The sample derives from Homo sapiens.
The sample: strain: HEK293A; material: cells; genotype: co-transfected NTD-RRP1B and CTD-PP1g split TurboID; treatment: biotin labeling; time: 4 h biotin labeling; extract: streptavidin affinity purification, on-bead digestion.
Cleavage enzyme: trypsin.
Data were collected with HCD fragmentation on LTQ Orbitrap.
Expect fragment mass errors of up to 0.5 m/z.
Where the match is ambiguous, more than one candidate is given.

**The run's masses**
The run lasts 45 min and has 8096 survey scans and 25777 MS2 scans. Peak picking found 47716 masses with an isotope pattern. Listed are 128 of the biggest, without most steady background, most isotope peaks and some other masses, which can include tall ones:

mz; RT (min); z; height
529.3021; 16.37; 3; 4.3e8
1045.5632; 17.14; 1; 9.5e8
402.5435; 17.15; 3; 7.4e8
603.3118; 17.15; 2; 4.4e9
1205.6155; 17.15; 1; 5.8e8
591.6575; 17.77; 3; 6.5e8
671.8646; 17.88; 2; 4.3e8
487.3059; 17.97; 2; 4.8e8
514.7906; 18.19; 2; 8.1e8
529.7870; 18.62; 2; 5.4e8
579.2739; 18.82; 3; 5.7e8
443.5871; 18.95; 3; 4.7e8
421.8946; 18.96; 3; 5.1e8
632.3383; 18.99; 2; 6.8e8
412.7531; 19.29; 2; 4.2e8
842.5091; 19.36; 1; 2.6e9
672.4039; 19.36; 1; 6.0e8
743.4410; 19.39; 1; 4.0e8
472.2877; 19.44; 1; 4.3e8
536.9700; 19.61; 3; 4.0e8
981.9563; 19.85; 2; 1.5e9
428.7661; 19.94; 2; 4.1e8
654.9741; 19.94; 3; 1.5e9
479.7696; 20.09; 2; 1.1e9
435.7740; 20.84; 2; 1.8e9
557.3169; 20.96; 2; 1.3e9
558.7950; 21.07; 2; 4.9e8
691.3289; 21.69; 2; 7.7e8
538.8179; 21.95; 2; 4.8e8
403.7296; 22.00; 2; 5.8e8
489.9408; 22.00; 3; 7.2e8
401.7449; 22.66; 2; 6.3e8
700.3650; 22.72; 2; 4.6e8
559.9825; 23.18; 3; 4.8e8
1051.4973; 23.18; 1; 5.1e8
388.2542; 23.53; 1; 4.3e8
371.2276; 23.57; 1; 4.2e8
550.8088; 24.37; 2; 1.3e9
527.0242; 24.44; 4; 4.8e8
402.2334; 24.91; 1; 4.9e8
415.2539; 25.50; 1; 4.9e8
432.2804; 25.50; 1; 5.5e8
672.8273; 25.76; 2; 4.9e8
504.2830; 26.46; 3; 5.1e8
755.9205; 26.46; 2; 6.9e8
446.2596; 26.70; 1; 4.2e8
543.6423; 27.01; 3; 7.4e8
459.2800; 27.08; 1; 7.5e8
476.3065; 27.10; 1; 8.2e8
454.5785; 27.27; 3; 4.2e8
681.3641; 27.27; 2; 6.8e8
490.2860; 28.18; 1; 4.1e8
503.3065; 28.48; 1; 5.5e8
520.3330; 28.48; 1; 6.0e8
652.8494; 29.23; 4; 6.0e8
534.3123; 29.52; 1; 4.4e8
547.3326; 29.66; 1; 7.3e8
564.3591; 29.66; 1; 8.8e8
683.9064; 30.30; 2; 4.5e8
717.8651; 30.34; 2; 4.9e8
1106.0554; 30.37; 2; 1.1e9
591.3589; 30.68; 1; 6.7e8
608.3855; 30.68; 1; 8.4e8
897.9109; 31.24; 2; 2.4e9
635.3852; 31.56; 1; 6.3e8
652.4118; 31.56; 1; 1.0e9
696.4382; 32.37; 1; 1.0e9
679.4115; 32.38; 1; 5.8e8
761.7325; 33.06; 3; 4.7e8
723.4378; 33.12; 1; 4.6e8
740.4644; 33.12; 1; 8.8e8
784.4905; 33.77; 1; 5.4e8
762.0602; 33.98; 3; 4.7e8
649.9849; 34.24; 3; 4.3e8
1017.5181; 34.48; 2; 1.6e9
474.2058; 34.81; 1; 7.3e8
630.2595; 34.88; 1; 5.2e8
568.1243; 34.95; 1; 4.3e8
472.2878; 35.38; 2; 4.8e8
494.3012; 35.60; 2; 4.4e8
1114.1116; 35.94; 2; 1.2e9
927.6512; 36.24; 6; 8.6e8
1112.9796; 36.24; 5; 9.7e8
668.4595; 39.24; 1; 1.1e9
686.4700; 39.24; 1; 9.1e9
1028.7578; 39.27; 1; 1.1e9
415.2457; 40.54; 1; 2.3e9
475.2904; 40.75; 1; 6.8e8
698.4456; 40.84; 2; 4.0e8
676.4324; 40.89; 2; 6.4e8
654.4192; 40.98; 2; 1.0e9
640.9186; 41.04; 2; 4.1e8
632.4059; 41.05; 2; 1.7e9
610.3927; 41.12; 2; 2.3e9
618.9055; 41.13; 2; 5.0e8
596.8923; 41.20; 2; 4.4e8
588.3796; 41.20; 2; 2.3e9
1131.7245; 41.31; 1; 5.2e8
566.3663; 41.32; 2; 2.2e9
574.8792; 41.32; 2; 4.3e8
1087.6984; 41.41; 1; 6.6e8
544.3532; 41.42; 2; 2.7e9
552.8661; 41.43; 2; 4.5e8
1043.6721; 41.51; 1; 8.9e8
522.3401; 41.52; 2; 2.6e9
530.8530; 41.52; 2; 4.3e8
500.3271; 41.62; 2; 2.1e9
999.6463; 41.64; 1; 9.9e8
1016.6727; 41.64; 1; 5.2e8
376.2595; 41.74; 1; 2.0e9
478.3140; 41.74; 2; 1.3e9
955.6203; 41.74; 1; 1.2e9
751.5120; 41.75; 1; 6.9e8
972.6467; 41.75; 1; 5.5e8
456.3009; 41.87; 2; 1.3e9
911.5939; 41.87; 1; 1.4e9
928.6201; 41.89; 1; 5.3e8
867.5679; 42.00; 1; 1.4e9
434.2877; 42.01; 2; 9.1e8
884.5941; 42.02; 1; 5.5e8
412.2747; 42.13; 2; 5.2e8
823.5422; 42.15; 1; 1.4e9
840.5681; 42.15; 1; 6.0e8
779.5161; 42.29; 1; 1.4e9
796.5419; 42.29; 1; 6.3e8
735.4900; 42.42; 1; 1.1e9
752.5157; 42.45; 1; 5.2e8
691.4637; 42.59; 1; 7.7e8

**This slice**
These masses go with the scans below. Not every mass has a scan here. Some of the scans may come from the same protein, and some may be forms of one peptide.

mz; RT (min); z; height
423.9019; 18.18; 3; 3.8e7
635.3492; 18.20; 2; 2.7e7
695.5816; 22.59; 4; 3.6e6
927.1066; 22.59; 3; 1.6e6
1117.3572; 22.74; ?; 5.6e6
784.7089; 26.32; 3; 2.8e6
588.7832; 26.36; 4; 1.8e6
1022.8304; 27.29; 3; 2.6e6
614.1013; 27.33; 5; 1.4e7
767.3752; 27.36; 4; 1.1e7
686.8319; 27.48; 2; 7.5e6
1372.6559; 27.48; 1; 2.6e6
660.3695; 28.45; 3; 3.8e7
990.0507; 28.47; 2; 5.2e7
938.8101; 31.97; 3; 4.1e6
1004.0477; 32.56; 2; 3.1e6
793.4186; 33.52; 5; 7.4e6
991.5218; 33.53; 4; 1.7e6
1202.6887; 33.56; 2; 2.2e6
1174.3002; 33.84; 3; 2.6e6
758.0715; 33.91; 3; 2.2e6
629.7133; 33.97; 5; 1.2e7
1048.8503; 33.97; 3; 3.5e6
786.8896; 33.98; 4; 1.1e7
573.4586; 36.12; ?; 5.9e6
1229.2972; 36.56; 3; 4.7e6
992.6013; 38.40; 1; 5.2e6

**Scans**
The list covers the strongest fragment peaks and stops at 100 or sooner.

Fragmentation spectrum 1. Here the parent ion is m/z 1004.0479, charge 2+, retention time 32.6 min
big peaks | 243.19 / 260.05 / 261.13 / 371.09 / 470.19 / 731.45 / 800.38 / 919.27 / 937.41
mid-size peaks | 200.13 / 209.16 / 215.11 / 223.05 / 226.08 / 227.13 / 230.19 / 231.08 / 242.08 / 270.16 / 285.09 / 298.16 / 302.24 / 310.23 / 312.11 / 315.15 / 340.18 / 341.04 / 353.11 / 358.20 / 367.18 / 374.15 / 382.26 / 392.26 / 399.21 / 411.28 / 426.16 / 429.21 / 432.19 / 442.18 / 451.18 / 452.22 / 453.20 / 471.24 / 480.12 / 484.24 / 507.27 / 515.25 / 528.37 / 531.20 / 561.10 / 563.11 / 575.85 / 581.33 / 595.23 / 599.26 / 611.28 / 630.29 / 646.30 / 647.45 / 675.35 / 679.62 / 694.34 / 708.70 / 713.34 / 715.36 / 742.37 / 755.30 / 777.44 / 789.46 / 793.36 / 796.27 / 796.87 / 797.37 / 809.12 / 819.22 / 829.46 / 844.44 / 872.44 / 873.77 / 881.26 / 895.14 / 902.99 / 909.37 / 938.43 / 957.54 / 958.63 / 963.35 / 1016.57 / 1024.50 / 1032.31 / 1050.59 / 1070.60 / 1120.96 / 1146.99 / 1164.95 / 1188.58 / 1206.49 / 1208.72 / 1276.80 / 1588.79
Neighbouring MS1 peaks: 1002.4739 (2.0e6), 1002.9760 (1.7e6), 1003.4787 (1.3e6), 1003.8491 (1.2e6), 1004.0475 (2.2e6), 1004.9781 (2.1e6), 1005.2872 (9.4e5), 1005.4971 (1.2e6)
Likeliest peptide: [Formyl]-TIQVENSHLILTGAGALNK
ID confidence: fair
Also possible: T[Formyl]IQVENSHLILTGAGALNK [speculative]
Source protein: Acetyl-CoA carboxylase 1 (ACACA, Q13085)
Fragment ions (best match): 215.11 -> a2 | 243.19 -> b2 | 261.13 -> y2 | 353.11 -> b3-H2O | 371.09 -> b3 | 374.15 -> y3 | 442.18 -> a4 | 452.22 -> b4-H2O | 453.20 -> b4-NH3 | 470.19 -> b4 | 484.24 -> y5-H2O | 581.33 -> b5-H2O | 599.26 -> b5 | 630.29 -> y7 | 713.34 -> b6 | 731.45 -> y8 | 800.38 -> b7 | 819.22 -> y16++ | 844.44 -> y9 | 909.37 -> a8 | 937.41 -> b8 | 938.43 -> b8 13C | 957.54 -> y10 | 958.63 -> y10 13C | 1050.59 -> b9 | 1070.60 -> y11 | 1276.80 -> b11 or y13-H2O

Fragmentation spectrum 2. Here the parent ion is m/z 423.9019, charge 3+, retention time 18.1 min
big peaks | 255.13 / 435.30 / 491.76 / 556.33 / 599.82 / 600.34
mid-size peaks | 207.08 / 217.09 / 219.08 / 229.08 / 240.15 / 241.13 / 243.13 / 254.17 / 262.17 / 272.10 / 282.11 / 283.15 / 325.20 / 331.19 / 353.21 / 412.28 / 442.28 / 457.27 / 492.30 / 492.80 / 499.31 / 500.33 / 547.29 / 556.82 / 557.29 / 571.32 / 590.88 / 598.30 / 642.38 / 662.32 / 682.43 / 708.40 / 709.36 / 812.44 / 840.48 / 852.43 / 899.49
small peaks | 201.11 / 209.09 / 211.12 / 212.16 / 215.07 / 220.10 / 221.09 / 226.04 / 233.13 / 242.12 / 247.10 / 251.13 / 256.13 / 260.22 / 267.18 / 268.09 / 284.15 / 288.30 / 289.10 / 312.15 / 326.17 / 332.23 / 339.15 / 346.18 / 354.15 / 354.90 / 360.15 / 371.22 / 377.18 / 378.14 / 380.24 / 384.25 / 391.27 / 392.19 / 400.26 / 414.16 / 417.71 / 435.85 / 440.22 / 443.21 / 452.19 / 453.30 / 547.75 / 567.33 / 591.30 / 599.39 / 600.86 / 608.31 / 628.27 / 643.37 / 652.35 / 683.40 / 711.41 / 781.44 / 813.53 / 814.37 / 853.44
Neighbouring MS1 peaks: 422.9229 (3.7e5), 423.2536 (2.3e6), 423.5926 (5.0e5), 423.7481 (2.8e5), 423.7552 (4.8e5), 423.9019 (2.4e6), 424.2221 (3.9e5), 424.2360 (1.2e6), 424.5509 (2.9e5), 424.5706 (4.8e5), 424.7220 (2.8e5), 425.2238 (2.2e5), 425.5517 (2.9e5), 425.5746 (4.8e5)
Likeliest peptide: ASELARAEGIPR
ID confidence: firm
Also possible: none close
Source protein: Acetyl-CoA carboxylase 1 (ACACA, Q13085)
Fragment ions: 272.10 -> y2 | 435.30 -> y8++ | 442.28 -> y4 | 491.76 -> y9++ | 556.33 -> y10++ | 571.32 -> y5 | 599.82 -> y11++ | 628.27 -> b6 | 642.38 -> y6 | 643.37 -> y6 13C

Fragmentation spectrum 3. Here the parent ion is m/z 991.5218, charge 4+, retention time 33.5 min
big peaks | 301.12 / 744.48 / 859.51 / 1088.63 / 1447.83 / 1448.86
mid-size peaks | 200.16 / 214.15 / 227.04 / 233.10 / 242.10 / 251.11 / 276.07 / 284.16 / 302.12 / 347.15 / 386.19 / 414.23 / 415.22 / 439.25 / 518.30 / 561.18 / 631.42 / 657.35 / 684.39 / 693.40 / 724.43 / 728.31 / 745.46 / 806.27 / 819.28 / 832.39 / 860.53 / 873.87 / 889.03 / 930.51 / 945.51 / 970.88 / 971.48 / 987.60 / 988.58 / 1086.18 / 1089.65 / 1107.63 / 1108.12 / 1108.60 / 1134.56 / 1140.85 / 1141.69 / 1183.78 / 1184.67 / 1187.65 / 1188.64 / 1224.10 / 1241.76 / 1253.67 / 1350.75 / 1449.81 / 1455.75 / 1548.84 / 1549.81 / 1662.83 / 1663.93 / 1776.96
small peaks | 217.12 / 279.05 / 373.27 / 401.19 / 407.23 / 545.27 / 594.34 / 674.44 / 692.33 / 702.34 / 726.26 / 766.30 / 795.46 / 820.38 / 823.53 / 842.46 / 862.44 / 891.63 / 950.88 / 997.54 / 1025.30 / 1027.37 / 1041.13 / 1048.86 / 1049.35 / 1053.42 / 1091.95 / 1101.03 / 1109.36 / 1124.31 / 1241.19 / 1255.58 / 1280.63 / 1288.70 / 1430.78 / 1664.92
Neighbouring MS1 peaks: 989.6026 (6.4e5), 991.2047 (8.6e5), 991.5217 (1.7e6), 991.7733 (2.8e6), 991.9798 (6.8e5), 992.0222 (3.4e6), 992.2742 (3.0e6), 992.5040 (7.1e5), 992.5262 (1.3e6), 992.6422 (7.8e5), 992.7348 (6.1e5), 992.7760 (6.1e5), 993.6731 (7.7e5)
Likeliest peptide: TAQIMFQAYGDKQGPLHGMLINTPYVTKDLLQSKR
ID confidence: firm
Also possible: none close
Source protein: Acetyl-CoA carboxylase 1 (ACACA, Q13085)
Fragment ions: 284.16 -> b3-NH3 | 301.12 -> b3 | 386.19 -> a4 | 414.23 -> b4 | 518.30 -> y4 | 545.27 -> b5 | 594.34 -> y10++ | 631.42 -> y5 | 692.33 -> b6 | 693.40 -> y18+++ | 724.43 -> y12++ | 744.48 -> y6 | 745.46 -> y6 13C | 842.46 -> y7-NH3 | 859.51 -> y7 | 860.53 -> y7 13C | 987.60 -> y8 | 988.58 -> y8 13C | 1088.63 -> y9 | 1089.65 -> y9 13C | 1107.63 -> y19++ | 1187.65 -> y10 | 1188.64 -> y10 13C | 1241.19 -> y22++ | 1350.75 -> y11 | 1430.78 -> y12-NH3 | 1447.83 -> y12 | 1448.86 -> y12 13C | 1455.75 -> y26++ | 1548.84 -> y13 | 1549.81 -> y13 13C | 1662.83 -> y14 | 1663.93 -> y14 13C

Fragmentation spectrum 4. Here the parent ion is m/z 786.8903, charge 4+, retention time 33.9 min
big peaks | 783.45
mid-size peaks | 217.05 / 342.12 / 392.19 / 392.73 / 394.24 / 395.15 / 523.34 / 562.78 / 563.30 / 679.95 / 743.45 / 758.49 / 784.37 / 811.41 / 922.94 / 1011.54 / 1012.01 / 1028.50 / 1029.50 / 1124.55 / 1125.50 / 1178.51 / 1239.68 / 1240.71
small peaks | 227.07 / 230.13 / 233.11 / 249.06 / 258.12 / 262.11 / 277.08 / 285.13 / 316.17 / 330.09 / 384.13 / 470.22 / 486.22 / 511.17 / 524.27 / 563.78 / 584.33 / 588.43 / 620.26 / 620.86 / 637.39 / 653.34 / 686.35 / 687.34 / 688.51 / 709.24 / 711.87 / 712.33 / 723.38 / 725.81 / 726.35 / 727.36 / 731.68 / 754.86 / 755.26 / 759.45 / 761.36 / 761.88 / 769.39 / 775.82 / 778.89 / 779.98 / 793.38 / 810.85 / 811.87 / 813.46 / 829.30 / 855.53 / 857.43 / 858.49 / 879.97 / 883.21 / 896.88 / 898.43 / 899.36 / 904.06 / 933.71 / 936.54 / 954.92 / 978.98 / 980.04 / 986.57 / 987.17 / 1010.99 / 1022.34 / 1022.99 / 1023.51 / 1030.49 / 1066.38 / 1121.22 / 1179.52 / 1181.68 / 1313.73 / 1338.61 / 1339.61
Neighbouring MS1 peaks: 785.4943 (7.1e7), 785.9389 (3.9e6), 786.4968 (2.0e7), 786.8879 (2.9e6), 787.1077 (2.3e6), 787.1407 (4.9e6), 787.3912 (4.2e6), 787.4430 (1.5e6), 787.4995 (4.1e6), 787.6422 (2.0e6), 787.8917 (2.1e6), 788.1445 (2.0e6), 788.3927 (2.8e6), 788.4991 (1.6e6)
Likeliest peptide: IGLAEEIRHM[Oxidation]FHVAWVDPEDPYKGYR
ID confidence: firm
Also possible: none close
Source protein: Acetyl-CoA carboxylase 1 (ACACA, Q13085)
Fragment ions: 392.19 -> y6++ | 395.15 -> y3 | 523.34 -> y4 | 524.27 -> y4 13C | 562.78 -> y9++ | 686.35 -> y5 | 726.35 -> b7 or b12++ | 783.45 -> y6 | 784.37 -> y6 13C | 810.85 -> b14++ | 898.43 -> y7 | 904.06 -> b15++ | 1010.99 -> b17++ | 1124.55 -> y9 | 1125.50 -> y9 13C | 1181.68 -> b20++ | 1239.68 -> y10 | 1240.71 -> y10 13C | 1313.73 -> b11 | 1338.61 -> y11 | 1339.61 -> y11 13C

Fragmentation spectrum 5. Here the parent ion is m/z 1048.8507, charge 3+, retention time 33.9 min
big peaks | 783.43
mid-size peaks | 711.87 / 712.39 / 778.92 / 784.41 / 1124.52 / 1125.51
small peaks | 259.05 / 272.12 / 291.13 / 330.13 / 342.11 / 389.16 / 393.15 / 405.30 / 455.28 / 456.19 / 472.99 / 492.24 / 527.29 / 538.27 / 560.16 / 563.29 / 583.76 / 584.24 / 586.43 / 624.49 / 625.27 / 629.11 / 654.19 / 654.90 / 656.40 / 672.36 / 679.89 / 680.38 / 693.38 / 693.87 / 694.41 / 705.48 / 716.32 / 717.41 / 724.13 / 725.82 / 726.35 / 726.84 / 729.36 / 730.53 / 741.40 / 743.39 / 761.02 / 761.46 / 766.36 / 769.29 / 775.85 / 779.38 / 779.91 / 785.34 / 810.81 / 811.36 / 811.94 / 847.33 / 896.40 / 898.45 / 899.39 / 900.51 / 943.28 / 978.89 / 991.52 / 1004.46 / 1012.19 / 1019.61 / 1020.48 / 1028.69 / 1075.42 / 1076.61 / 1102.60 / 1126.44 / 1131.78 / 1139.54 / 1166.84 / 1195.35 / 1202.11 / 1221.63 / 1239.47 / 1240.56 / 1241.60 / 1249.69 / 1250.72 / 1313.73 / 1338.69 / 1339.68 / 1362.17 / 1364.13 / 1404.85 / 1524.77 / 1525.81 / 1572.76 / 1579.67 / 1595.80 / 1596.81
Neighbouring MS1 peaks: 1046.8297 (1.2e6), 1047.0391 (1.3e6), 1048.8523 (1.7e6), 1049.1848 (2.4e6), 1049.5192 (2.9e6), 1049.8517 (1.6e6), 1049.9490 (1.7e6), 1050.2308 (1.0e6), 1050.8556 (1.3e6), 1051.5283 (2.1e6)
The same neutral mass as scan 4, at another charge and at about the same time. Recurring here: scan 4's b11, b14++, y6, y7, y9, y10 and y11.
Likeliest peptide: IGLAEEIRHM[Oxidation]FHVAWVDPEDPYKGYR
ID confidence: firm
Also possible: none close
Source protein: Acetyl-CoA carboxylase 1 (ACACA, Q13085)
Fragment ions: 725.82 -> b12++ | 726.35 -> b7 | 783.43 -> y6 | 784.41 -> y6 13C | 810.81 -> b14++ | 898.45 -> y7 | 1019.61 -> b9 | 1124.52 -> y9 | 1125.51 -> y9 13C | 1239.47 -> y10 | 1240.56 -> y10 13C | 1313.73 -> b11 | 1338.69 -> y11 | 1524.77 -> y12 | 1525.81 -> y12 13C | 1595.80 -> y13

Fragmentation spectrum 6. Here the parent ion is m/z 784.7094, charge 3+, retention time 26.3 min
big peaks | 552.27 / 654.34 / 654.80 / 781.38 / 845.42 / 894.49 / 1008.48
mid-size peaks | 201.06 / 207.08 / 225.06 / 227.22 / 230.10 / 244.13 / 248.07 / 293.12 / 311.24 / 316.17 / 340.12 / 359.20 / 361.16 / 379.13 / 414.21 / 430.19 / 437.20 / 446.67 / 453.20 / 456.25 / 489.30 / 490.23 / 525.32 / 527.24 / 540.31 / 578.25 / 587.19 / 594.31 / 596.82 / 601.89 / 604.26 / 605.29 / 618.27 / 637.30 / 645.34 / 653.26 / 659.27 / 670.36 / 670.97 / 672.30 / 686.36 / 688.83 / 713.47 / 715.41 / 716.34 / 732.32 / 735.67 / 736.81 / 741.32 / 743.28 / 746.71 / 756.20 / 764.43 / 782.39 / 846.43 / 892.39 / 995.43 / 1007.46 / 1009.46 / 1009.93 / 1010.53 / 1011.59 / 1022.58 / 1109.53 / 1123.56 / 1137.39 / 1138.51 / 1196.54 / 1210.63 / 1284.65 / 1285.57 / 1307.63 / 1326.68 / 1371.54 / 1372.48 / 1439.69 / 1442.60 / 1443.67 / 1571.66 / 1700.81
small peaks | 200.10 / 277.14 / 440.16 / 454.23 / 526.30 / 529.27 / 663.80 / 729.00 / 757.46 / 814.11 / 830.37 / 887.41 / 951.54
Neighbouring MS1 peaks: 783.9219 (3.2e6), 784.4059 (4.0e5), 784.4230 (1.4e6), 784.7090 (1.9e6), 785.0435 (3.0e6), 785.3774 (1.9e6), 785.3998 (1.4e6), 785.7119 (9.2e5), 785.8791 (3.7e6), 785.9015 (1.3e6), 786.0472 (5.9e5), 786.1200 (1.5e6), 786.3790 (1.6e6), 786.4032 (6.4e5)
Likeliest peptide: HSDLVTKEASFEYLQNEGER
ID confidence: firm
Also possible: none close
Source protein: Acetyl-CoA carboxylase 1 (ACACA, Q13085)
Fragment ions: 207.08 -> b2-H2O | 225.06 -> b2 | 227.22 -> b4++ | 340.12 -> b3 | 361.16 -> y3 | 453.20 -> b4 | 490.23 -> y4 | 552.27 -> b5 | 587.19 -> y5-NH3 | 604.26 -> y5 | 605.29 -> y5 13C | 653.26 -> b6 | 663.80 -> b12-H2O++ | 686.36 -> y11++ | 732.32 -> y6 | 781.38 -> b7 | 782.39 -> b7 13C | 845.42 -> y7 | 846.43 -> y7 13C | 1007.46 -> y17++ | 1008.48 -> y8 | 1009.46 -> y8 13C | 1137.39 -> y9 | 1284.65 -> y10 | 1371.54 -> y11 | 1372.48 -> y11 13C | 1442.60 -> y12 | 1443.67 -> y12 13C | 1571.66 -> y13

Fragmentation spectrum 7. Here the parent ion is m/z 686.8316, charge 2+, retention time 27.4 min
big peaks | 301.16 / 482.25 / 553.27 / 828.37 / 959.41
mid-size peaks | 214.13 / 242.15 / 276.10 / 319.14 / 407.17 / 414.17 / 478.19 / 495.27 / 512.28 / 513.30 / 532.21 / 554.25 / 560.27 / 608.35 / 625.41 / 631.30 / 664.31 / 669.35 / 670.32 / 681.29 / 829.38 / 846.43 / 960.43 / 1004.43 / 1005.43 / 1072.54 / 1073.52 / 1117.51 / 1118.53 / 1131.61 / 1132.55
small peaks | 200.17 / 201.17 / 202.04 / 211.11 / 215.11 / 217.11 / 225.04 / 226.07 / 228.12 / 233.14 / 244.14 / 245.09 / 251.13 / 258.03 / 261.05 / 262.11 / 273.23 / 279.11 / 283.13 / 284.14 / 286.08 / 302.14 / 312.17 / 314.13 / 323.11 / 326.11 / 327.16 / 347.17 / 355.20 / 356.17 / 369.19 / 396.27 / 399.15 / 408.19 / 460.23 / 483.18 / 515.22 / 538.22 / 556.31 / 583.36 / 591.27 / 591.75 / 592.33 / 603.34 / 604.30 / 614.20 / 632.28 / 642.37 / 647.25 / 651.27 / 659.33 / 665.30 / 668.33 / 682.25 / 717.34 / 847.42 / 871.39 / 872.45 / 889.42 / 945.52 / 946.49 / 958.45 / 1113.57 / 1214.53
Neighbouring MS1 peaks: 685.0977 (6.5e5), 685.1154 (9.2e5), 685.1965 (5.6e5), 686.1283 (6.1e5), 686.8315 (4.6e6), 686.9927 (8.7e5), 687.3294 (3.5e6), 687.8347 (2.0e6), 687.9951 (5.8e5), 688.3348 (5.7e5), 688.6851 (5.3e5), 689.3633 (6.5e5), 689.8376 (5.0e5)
Likeliest peptide: TAQIMFQAYGDK
ID confidence: firm
Also possible: none close
Source protein: Acetyl-CoA carboxylase 1 (ACACA, Q13085)
Fragment ions: 244.14 -> y2-H2O | 245.09 -> y2-NH3 | 262.11 -> y2 | 273.23 -> a3 | 283.13 -> b3-H2O | 301.16 -> b3 | 319.14 -> y3 | 396.27 -> b4-H2O | 414.17 -> b4 | 482.25 -> y4 | 483.18 -> y4 13C | 553.27 -> y5 | 554.25 -> y5 13C | 664.31 -> y6-NH3 or a6 | 681.29 -> y6 | 682.25 -> y6 13C | 828.37 -> y7 | 829.38 -> y7 13C | 959.41 -> y8 | 960.43 -> y8 13C | 1072.54 -> y9 | 1073.52 -> y9 13C

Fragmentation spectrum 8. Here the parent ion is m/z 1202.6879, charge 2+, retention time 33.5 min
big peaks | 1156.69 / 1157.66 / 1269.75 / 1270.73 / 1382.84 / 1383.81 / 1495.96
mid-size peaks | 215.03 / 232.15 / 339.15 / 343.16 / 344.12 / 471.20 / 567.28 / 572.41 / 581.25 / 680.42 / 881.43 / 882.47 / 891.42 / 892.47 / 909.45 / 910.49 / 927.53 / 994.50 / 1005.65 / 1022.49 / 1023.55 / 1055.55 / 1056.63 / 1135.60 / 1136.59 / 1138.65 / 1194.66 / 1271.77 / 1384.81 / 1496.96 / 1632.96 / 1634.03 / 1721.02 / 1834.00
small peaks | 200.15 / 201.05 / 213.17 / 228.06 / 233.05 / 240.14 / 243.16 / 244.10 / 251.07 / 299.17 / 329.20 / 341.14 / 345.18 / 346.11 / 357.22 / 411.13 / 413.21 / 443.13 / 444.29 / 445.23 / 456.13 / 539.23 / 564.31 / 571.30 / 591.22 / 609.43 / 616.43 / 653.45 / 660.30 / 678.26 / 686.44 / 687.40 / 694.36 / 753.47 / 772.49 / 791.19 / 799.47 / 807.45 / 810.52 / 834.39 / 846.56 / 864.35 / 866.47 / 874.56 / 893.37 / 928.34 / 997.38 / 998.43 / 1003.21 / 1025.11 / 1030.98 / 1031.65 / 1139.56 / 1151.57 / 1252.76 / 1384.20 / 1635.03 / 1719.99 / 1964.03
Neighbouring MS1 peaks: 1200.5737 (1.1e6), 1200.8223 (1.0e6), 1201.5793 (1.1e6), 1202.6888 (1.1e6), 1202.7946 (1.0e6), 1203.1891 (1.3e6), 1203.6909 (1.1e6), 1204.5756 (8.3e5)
Likeliest peptide: TIQVENSHLILTGAGALNKVLGR
ID confidence: firm
Also possible: none close
Source protein: Acetyl-CoA carboxylase 1 (ACACA, Q13085)
Fragment ions: 215.03 -> b2 | 232.15 -> y2 | 343.16 -> b3 | 345.18 -> y3 | 444.29 -> y4 | 571.30 -> b5 | 572.41 -> y5 | 686.44 -> y6 | 772.49 -> b7 | 799.47 -> y7 | 881.43 -> a8 | 891.42 -> b8-H2O | 909.45 -> b8 | 927.53 -> y9 | 928.34 -> y9 13C | 994.50 -> a9 | 1022.49 -> b9 | 1023.55 -> b9 13C | 1031.65 -> y20++ | 1055.55 -> y11 | 1135.60 -> b10 | 1136.59 -> b10 13C | 1138.65 -> y12-H2O | 1139.56 -> y12-H2O 13C | 1156.69 -> y12 | 1157.66 -> y12 13C | 1252.76 -> y13-NH3 | 1269.75 -> y13 | 1270.73 -> y13 13C | 1382.84 -> y14 | 1495.96 -> y15 | 1496.96 -> y15 13C | 1632.96 -> y16 | 1634.03 -> y16 13C | 1719.99 -> y17 | 1721.02 -> y17 13C | 1834.00 -> y18

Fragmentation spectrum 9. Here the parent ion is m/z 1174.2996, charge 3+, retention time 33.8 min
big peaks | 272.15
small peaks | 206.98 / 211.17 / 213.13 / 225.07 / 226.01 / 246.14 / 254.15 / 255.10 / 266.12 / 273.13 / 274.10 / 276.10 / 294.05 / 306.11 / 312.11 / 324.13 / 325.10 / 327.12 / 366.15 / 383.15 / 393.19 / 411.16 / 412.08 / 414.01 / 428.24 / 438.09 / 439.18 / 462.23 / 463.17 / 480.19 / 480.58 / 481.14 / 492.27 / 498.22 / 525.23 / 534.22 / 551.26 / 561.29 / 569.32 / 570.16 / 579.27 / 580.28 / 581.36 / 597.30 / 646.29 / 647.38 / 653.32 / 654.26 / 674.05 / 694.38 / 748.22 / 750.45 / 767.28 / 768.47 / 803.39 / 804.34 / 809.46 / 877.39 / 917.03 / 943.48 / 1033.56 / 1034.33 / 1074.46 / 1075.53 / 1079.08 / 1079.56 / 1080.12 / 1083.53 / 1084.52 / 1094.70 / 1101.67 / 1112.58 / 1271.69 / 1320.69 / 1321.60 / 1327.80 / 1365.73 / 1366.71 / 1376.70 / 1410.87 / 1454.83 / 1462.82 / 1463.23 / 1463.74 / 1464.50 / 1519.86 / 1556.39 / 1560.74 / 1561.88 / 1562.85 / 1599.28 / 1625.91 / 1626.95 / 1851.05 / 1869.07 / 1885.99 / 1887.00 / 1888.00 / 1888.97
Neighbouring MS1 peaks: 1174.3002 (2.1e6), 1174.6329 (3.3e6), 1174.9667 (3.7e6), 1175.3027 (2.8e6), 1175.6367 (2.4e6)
Likeliest peptide: SVHSSVPLLNSKDPIDRIIEFVPTKTPYDPR
ID confidence: firm
Also possible: none close
Source protein: Acetyl-CoA carboxylase 1 (ACACA, Q13085)
Fragment ions: 255.10 -> y2-NH3 | 272.15 -> y2 | 306.11 -> b3-H2O | 324.13 -> b3 | 383.15 -> a4 | 393.19 -> b4-H2O | 411.16 -> b4 | 412.08 -> b4 13C | 480.19 -> b5-H2O | 498.22 -> b5 | 561.29 -> b11++ | 579.27 -> b6-H2O | 580.28 -> b6-H2O 13C | 597.30 -> b6 | 1074.46 -> y9 | 1075.53 -> y9 13C | 1079.56 -> y18++ | 1462.82 -> y25++

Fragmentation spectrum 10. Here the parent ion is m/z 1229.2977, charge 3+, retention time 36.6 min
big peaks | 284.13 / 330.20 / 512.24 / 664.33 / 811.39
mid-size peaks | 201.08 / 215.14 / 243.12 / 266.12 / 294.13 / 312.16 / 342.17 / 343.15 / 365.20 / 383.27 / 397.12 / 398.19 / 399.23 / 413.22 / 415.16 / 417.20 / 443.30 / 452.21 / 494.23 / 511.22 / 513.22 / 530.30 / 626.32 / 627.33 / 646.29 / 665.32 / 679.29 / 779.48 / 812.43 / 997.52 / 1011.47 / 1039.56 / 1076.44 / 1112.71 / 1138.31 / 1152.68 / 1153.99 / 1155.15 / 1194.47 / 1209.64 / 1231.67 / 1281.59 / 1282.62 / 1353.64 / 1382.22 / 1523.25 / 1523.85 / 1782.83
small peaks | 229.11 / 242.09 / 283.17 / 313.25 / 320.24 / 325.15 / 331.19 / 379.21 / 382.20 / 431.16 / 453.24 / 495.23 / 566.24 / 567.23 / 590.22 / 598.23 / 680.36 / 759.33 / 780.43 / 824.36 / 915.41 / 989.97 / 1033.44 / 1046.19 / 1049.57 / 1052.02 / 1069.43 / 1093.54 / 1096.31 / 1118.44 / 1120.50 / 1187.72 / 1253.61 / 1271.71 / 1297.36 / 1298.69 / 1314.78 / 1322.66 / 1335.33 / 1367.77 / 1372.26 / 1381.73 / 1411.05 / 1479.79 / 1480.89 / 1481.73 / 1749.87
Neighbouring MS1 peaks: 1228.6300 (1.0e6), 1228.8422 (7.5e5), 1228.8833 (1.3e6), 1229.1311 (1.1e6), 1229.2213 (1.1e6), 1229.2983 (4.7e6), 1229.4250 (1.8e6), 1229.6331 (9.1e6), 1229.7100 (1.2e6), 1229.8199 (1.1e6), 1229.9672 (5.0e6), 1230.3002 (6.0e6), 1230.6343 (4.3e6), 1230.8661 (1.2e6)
Likeliest peptide: TVELSIPADPANLDSEAKIIQQAGQVWFPDSAFK
ID confidence: firm
Also possible: none close
Source protein: Acetyl-CoA carboxylase 1 (ACACA, Q13085)
Fragment ions: 201.08 -> b2 | 284.13 -> y5++ | 294.13 -> y2 | 312.16 -> b3-H2O | 330.20 -> b3 | 365.20 -> y3 | 443.30 -> b4 | 452.21 -> y4 | 453.24 -> y4 13C | 512.24 -> b5-H2O or b10++ | 530.30 -> b5 | 567.23 -> y5 | 646.29 -> y6-H2O | 664.33 -> y6 | 665.32 -> y6 13C | 811.39 -> y7 | 812.43 -> y7 13C | 997.52 -> y8 | 1039.56 -> b20++ | 1231.67 -> b24++ | 1281.59 -> y11 | 1523.85 -> b15

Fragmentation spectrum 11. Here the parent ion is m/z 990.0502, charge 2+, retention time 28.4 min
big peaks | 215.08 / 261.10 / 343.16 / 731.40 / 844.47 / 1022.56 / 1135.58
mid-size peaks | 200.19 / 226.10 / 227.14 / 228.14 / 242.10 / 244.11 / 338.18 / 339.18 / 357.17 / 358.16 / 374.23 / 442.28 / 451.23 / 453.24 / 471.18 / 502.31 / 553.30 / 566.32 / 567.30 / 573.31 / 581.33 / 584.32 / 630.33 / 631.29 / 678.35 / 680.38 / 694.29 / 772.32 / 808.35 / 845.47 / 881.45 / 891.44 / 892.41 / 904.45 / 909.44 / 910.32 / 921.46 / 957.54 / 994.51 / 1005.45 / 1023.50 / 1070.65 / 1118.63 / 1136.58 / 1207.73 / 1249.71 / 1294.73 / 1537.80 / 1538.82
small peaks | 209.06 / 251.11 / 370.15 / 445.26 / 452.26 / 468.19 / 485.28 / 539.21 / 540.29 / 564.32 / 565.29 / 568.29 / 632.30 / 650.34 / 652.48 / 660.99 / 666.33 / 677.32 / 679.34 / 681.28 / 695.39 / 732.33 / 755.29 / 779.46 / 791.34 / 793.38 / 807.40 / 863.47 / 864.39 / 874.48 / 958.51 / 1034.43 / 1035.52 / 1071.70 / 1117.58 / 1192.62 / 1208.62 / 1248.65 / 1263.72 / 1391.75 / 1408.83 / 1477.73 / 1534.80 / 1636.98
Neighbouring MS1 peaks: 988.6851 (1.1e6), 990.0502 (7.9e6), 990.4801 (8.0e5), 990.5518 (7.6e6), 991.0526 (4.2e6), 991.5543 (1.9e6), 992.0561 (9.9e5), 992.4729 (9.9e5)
Compared with scan 8, the neutral mass is about 425.28 Da lighter. The peaks in common include that scan's b2, b3, b7, b8, b9 and b10. Moved by the same mass: that scan's y6 to 261.10 (y2 here), y7 to 374.23 (y3 here), y9 to 502.31 (y5 here), y11 to 630.33 (y7 here), y12 to 731.40 (y8 here).
Likeliest peptide: TIQVENSHLILTGAGALNK
ID confidence: firm
Also possible: none close
Source protein: Acetyl-CoA carboxylase 1 (ACACA, Q13085)
Fragment ions: 215.08 -> b2 | 244.11 -> y2-NH3 | 261.10 -> y2 | 343.16 -> b3 | 357.17 -> y3-NH3 | 374.23 -> y3 | 442.28 -> b4 | 445.26 -> y4 | 485.28 -> y5-NH3 | 502.31 -> y5 | 553.30 -> b5-H2O | 573.31 -> y6 | 630.33 -> y7 | 631.29 -> y7 13C | 731.40 -> y8 | 732.33 -> y8 13C | 755.29 -> b7-NH3 | 772.32 -> b7 | 844.47 -> y9 | 845.47 -> y9 13C | 881.45 -> a8 | 891.44 -> b8-H2O | 909.44 -> b8 | 910.32 -> b8 13C | 957.54 -> y10 | 958.51 -> y10 13C | 994.51 -> a9 | 1005.45 -> b9-NH3 | 1022.56 -> b9 | 1023.50 -> b9 13C | 1070.65 -> y11 | 1071.70 -> y11 13C | 1117.58 -> b10-H2O | 1118.63 -> b10-NH3 | 1135.58 -> b10 | 1136.58 -> b10 13C | 1207.73 -> y12 | 1208.62 -> y12 13C | 1248.65 -> b11 | 1294.73 -> y13 | 1391.75 -> y14-NH3 | 1408.83 -> y14 | 1477.73 -> b14 | 1534.80 -> b15 | 1537.80 -> y15 | 1538.82 -> y15 13C | 1636.98 -> y16

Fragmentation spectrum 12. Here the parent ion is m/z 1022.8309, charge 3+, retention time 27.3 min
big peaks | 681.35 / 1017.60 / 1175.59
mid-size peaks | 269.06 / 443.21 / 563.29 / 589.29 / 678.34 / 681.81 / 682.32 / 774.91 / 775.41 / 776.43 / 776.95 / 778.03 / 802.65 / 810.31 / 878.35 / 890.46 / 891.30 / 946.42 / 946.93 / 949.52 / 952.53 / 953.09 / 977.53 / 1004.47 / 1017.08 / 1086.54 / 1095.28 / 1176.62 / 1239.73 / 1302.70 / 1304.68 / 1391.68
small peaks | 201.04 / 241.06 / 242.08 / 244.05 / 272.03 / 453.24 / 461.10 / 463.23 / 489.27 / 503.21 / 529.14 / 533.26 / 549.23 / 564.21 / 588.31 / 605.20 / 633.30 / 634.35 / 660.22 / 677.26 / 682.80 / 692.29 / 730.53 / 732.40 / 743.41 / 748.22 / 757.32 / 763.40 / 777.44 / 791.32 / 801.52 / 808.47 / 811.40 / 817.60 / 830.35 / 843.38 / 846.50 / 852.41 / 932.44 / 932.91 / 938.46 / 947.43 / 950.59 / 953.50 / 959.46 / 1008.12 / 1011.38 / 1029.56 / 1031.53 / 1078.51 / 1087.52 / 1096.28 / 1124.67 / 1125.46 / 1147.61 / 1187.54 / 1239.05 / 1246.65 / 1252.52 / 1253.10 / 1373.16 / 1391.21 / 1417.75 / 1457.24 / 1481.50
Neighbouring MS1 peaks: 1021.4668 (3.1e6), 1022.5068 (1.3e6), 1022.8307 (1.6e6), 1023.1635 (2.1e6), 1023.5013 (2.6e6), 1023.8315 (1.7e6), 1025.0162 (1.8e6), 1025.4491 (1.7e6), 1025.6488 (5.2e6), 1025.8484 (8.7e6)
Likeliest peptide: HMEMYADRESRGSVLEPEGTVEIKFR
ID confidence: firm
Also possible: none close
Source protein: Acetyl-CoA carboxylase 1 (ACACA, Q13085)
Fragment ions: 241.06 -> a2 | 269.06 -> b2 | 529.14 -> b4 | 563.29 -> y4 | 692.29 -> y5 or b5 | 732.40 -> b12++ | 763.40 -> b6 | 791.32 -> y6 | 802.65 -> y14++ | 878.35 -> b7 | 890.46 -> y23+++ | 946.42 -> b16++ | 949.52 -> y8 | 950.59 -> y8 13C | 952.53 -> y17++ | 1078.51 -> y9 | 1095.28 -> y19++ | 1175.59 -> y10 | 1176.62 -> y10 13C | 1252.52 -> b22++ | 1304.68 -> y11 | 1373.16 -> b24++ | 1417.75 -> y12

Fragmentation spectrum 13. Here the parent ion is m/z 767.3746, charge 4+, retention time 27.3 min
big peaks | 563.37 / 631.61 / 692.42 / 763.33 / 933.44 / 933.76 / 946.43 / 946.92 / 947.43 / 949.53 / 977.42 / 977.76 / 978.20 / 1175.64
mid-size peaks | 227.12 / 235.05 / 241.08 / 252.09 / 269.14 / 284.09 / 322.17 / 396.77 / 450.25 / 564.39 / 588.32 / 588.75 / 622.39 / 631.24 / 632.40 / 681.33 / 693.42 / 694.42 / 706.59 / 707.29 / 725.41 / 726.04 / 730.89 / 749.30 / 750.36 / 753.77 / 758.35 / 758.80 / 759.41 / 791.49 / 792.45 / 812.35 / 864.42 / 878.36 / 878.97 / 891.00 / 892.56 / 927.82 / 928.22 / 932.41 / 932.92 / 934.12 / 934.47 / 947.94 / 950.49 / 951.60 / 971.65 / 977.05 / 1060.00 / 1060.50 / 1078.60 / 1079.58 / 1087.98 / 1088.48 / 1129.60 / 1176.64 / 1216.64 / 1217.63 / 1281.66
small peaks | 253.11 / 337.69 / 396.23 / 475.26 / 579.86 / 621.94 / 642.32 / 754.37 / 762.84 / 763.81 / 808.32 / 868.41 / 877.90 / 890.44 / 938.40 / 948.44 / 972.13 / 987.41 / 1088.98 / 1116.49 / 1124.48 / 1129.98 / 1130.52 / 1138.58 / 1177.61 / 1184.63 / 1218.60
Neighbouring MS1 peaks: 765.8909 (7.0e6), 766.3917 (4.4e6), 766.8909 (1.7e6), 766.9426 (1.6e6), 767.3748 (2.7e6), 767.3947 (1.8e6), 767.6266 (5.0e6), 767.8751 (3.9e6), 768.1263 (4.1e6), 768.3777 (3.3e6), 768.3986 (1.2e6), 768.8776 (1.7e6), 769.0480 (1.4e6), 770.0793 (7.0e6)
The same neutral mass as scan 12, at another charge and at about the same time. Shared peaks include that scan's b2, b6, b7, y4, y6, y8, y9 and y10.
Likeliest peptide: HMEMYADRESRGSVLEPEGTVEIKFR
ID confidence: firm
Also possible: none close
Source protein: Acetyl-CoA carboxylase 1 (ACACA, Q13085)
Fragment ions: 241.08 -> a2 | 269.14 -> b2 | 322.17 -> y2 | 396.23 -> y6++ | 450.25 -> y3 | 475.26 -> y8++ | 563.37 -> y4 | 564.39 -> y4 13C | 588.32 -> y10++ or b15+++ | 631.61 -> b16+++ | 692.42 -> y5 | 693.42 -> y5 13C | 759.41 -> y13++ or b20+++ | 763.33 -> b6 | 791.49 -> y6 | 878.36 -> b7 | 892.56 -> y7 | 933.44 -> y24+++ | 946.92 -> b16++ | 949.53 -> y8 | 950.49 -> y8 13C | 977.42 -> y25+++ | 1078.60 -> y9 | 1088.48 -> b19++ | 1138.58 -> b20++ | 1175.64 -> y10 | 1176.64 -> y10 13C

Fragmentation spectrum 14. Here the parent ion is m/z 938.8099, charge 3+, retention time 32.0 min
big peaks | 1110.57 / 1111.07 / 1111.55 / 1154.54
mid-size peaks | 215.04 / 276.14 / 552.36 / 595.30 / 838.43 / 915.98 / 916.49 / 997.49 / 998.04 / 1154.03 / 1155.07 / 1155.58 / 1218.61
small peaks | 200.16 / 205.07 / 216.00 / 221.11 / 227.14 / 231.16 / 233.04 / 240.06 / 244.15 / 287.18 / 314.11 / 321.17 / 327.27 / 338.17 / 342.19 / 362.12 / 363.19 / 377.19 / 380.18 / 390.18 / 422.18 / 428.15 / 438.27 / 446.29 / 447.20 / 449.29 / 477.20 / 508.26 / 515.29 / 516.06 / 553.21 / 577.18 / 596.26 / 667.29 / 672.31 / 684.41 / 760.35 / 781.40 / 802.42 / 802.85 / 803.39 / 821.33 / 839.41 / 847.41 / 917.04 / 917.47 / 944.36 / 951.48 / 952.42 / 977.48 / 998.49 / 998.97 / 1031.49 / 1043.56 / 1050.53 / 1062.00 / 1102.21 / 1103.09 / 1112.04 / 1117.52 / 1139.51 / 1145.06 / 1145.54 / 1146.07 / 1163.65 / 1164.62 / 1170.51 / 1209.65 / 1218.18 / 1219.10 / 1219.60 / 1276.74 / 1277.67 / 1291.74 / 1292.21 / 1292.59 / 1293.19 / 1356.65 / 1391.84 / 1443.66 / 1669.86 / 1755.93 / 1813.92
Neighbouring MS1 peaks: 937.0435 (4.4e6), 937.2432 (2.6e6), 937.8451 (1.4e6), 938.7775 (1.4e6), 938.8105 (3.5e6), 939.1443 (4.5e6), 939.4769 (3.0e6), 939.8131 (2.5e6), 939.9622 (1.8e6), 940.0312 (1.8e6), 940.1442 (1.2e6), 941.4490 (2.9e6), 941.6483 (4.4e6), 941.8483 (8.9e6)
Likeliest peptide: MTFKSPEYPEGRDIIVIGNDITYR
ID confidence: firm
Also possible: none close
Source protein: Acetyl-CoA carboxylase 1 (ACACA, Q13085)
Fragment ions: 205.07 -> a2 | 215.04 -> b2-H2O | 233.04 -> b2 | 321.17 -> y2-NH3 | 338.17 -> y2 | 362.12 -> b3-H2O | 380.18 -> b3 | 422.18 -> y3-NH3 | 508.26 -> b4 | 552.36 -> y4 | 553.21 -> y4 13C | 595.30 -> b5 | 596.26 -> b5 13C | 667.29 -> y5 | 781.40 -> y6 | 803.39 -> b7-H2O or y14++ | 838.43 -> y7 | 839.41 -> y7 13C | 916.49 -> y16++ | 951.48 -> y8 | 997.49 -> y17++ | 1050.53 -> y9 | 1062.00 -> y18++ | 1111.07 -> y19++ | 1145.06 -> y20-H2O++ | 1154.54 -> y20++ | 1163.65 -> y10 | 1164.62 -> y10 13C | 1218.61 -> y21++ | 1276.74 -> y11 | 1277.67 -> y11 13C | 1291.74 -> y22++ | 1391.84 -> y12 | 1813.92 -> y16-NH3

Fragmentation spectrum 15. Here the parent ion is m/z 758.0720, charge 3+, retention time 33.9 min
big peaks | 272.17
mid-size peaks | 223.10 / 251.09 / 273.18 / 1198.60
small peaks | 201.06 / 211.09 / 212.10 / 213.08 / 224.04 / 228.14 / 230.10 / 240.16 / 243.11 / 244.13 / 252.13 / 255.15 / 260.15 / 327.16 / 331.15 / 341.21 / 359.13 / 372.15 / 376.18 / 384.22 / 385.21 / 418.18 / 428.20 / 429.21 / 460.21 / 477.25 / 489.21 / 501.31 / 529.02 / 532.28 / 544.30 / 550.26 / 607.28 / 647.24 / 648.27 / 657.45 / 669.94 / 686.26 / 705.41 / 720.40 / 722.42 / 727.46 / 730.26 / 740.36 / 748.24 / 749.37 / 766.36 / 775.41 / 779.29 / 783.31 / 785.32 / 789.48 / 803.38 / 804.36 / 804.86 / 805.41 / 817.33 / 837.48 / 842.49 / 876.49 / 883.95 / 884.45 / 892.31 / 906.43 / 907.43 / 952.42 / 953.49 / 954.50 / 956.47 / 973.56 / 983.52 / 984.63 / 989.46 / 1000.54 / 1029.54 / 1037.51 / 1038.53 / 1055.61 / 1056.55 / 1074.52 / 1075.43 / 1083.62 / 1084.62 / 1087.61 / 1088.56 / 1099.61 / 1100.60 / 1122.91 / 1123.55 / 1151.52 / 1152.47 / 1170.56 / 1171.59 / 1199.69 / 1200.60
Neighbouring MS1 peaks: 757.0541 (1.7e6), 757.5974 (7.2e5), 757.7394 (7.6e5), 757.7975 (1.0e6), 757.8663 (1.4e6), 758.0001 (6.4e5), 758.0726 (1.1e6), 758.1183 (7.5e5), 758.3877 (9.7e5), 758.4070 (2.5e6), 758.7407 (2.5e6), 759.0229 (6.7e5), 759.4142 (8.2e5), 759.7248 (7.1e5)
Likeliest peptide: DPIDRIIEFVPTKTPYDPR
ID confidence: firm
Also possible: none close
Source protein: Acetyl-CoA carboxylase 1 (ACACA, Q13085)
Fragment ions: 213.08 -> b2 | 255.15 -> y2-NH3 | 272.17 -> y2 | 647.24 -> y5 | 748.24 -> y6 | 876.49 -> y7 | 952.42 -> b8 | 953.49 -> b8 13C | 1074.52 -> y9 | 1075.43 -> y9 13C | 1099.61 -> b9 | 1198.60 -> b10 | 1199.69 -> b10 13C

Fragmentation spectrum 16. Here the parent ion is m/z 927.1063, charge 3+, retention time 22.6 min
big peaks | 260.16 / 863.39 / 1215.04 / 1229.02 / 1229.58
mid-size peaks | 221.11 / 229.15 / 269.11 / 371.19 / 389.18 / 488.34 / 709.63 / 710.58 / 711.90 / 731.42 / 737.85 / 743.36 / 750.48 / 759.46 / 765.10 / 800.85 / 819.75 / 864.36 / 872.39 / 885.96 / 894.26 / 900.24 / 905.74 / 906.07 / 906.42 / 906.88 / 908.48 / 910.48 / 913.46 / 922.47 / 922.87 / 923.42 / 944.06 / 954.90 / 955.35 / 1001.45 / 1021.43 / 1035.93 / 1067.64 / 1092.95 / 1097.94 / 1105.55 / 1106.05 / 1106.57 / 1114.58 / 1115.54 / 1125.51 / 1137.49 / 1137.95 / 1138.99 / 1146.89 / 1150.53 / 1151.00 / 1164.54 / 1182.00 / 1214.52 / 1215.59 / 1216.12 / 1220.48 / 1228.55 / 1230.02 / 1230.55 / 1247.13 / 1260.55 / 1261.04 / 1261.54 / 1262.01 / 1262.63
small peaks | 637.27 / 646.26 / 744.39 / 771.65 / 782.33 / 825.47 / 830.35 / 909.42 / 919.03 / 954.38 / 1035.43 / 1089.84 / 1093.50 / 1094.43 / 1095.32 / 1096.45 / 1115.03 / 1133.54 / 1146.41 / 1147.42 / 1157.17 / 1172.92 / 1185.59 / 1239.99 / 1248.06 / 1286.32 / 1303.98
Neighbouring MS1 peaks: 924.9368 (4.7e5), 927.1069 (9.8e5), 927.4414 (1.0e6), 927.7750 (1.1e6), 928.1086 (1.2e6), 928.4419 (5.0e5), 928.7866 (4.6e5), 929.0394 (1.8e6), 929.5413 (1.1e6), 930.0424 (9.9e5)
Likeliest peptide: HMEM[Oxidation]YADRESRGSVLEPEGTVEIK
ID confidence: good
Also possible: HM[Oxidation]EMYADRESRGSVLEPEGTVEIK [speculative]
Source protein: Acetyl-CoA carboxylase 1 (ACACA, Q13085)
Fragment ions (best match): 260.16 -> y2 | 269.11 -> b2 | 389.18 -> y3 | 488.34 -> y4 | 646.26 -> y6 | 800.85 -> y15++ | 872.39 -> y8 | 894.26 -> b7 | 954.90 -> b16++ | 1001.45 -> y9 | 1067.64 -> b18++ | 1114.58 -> y10 | 1146.41 -> b20++ | 1260.55 -> b22++

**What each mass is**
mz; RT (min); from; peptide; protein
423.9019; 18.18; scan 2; ASELARAEGIPR; ACACA
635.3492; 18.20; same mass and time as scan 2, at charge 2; ASELARAEGIPR; ACACA
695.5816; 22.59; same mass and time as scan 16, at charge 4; HMEM[Oxidation]YADRESRGSVLEPEGTVEIK (site uncertain); ACACA
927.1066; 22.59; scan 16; HMEM[Oxidation]YADRESRGSVLEPEGTVEIK (site uncertain); ACACA
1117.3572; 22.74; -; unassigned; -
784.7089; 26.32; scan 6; HSDLVTKEASFEYLQNEGER; ACACA
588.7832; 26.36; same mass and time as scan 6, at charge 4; HSDLVTKEASFEYLQNEGER; ACACA
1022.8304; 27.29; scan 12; HMEMYADRESRGSVLEPEGTVEIKFR; ACACA
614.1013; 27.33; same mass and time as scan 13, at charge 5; HMEMYADRESRGSVLEPEGTVEIKFR; ACACA
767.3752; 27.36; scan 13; HMEMYADRESRGSVLEPEGTVEIKFR; ACACA
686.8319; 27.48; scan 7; TAQIMFQAYGDK; ACACA
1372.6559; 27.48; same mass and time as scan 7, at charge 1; TAQIMFQAYGDK; ACACA
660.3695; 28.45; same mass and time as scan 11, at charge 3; TIQVENSHLILTGAGALNK; ACACA
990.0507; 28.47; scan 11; TIQVENSHLILTGAGALNK; ACACA
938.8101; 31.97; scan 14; MTFKSPEYPEGRDIIVIGNDITYR; ACACA
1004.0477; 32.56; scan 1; [Formyl]-TIQVENSHLILTGAGALNK (site uncertain); ACACA
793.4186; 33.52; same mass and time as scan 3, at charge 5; TAQIMFQAYGDKQGPLHGMLINTPYVTKDLLQSKR; ACACA
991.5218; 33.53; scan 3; TAQIMFQAYGDKQGPLHGMLINTPYVTKDLLQSKR; ACACA
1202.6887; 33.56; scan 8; TIQVENSHLILTGAGALNKVLGR; ACACA
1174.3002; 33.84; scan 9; SVHSSVPLLNSKDPIDRIIEFVPTKTPYDPR; ACACA
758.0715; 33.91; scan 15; DPIDRIIEFVPTKTPYDPR; ACACA
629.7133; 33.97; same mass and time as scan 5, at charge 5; IGLAEEIRHM[Oxidation]FHVAWVDPEDPYKGYR; ACACA
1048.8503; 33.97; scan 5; IGLAEEIRHM[Oxidation]FHVAWVDPEDPYKGYR; ACACA
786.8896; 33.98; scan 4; IGLAEEIRHM[Oxidation]FHVAWVDPEDPYKGYR; ACACA
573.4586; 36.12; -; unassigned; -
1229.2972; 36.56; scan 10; TVELSIPADPANLDSEAKIIQQAGQVWFPDSAFK; ACACA
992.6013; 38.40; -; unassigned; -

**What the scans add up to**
- Scans 1, 2, 3, 4, 5, 6, 7, 8, 9, 10, 11, 12, 13, 14, 15 and 16: 13 peptides of Acetyl-CoA carboxylase 1 (ACACA, Q13085). These scans cover residues 1429-1448, 1553-1587, 1664-1687, 1702-1713, 1724-1749, 1838-1860, 1905-1935, 1992-2025 and 2104-2129 of its 2346 residues.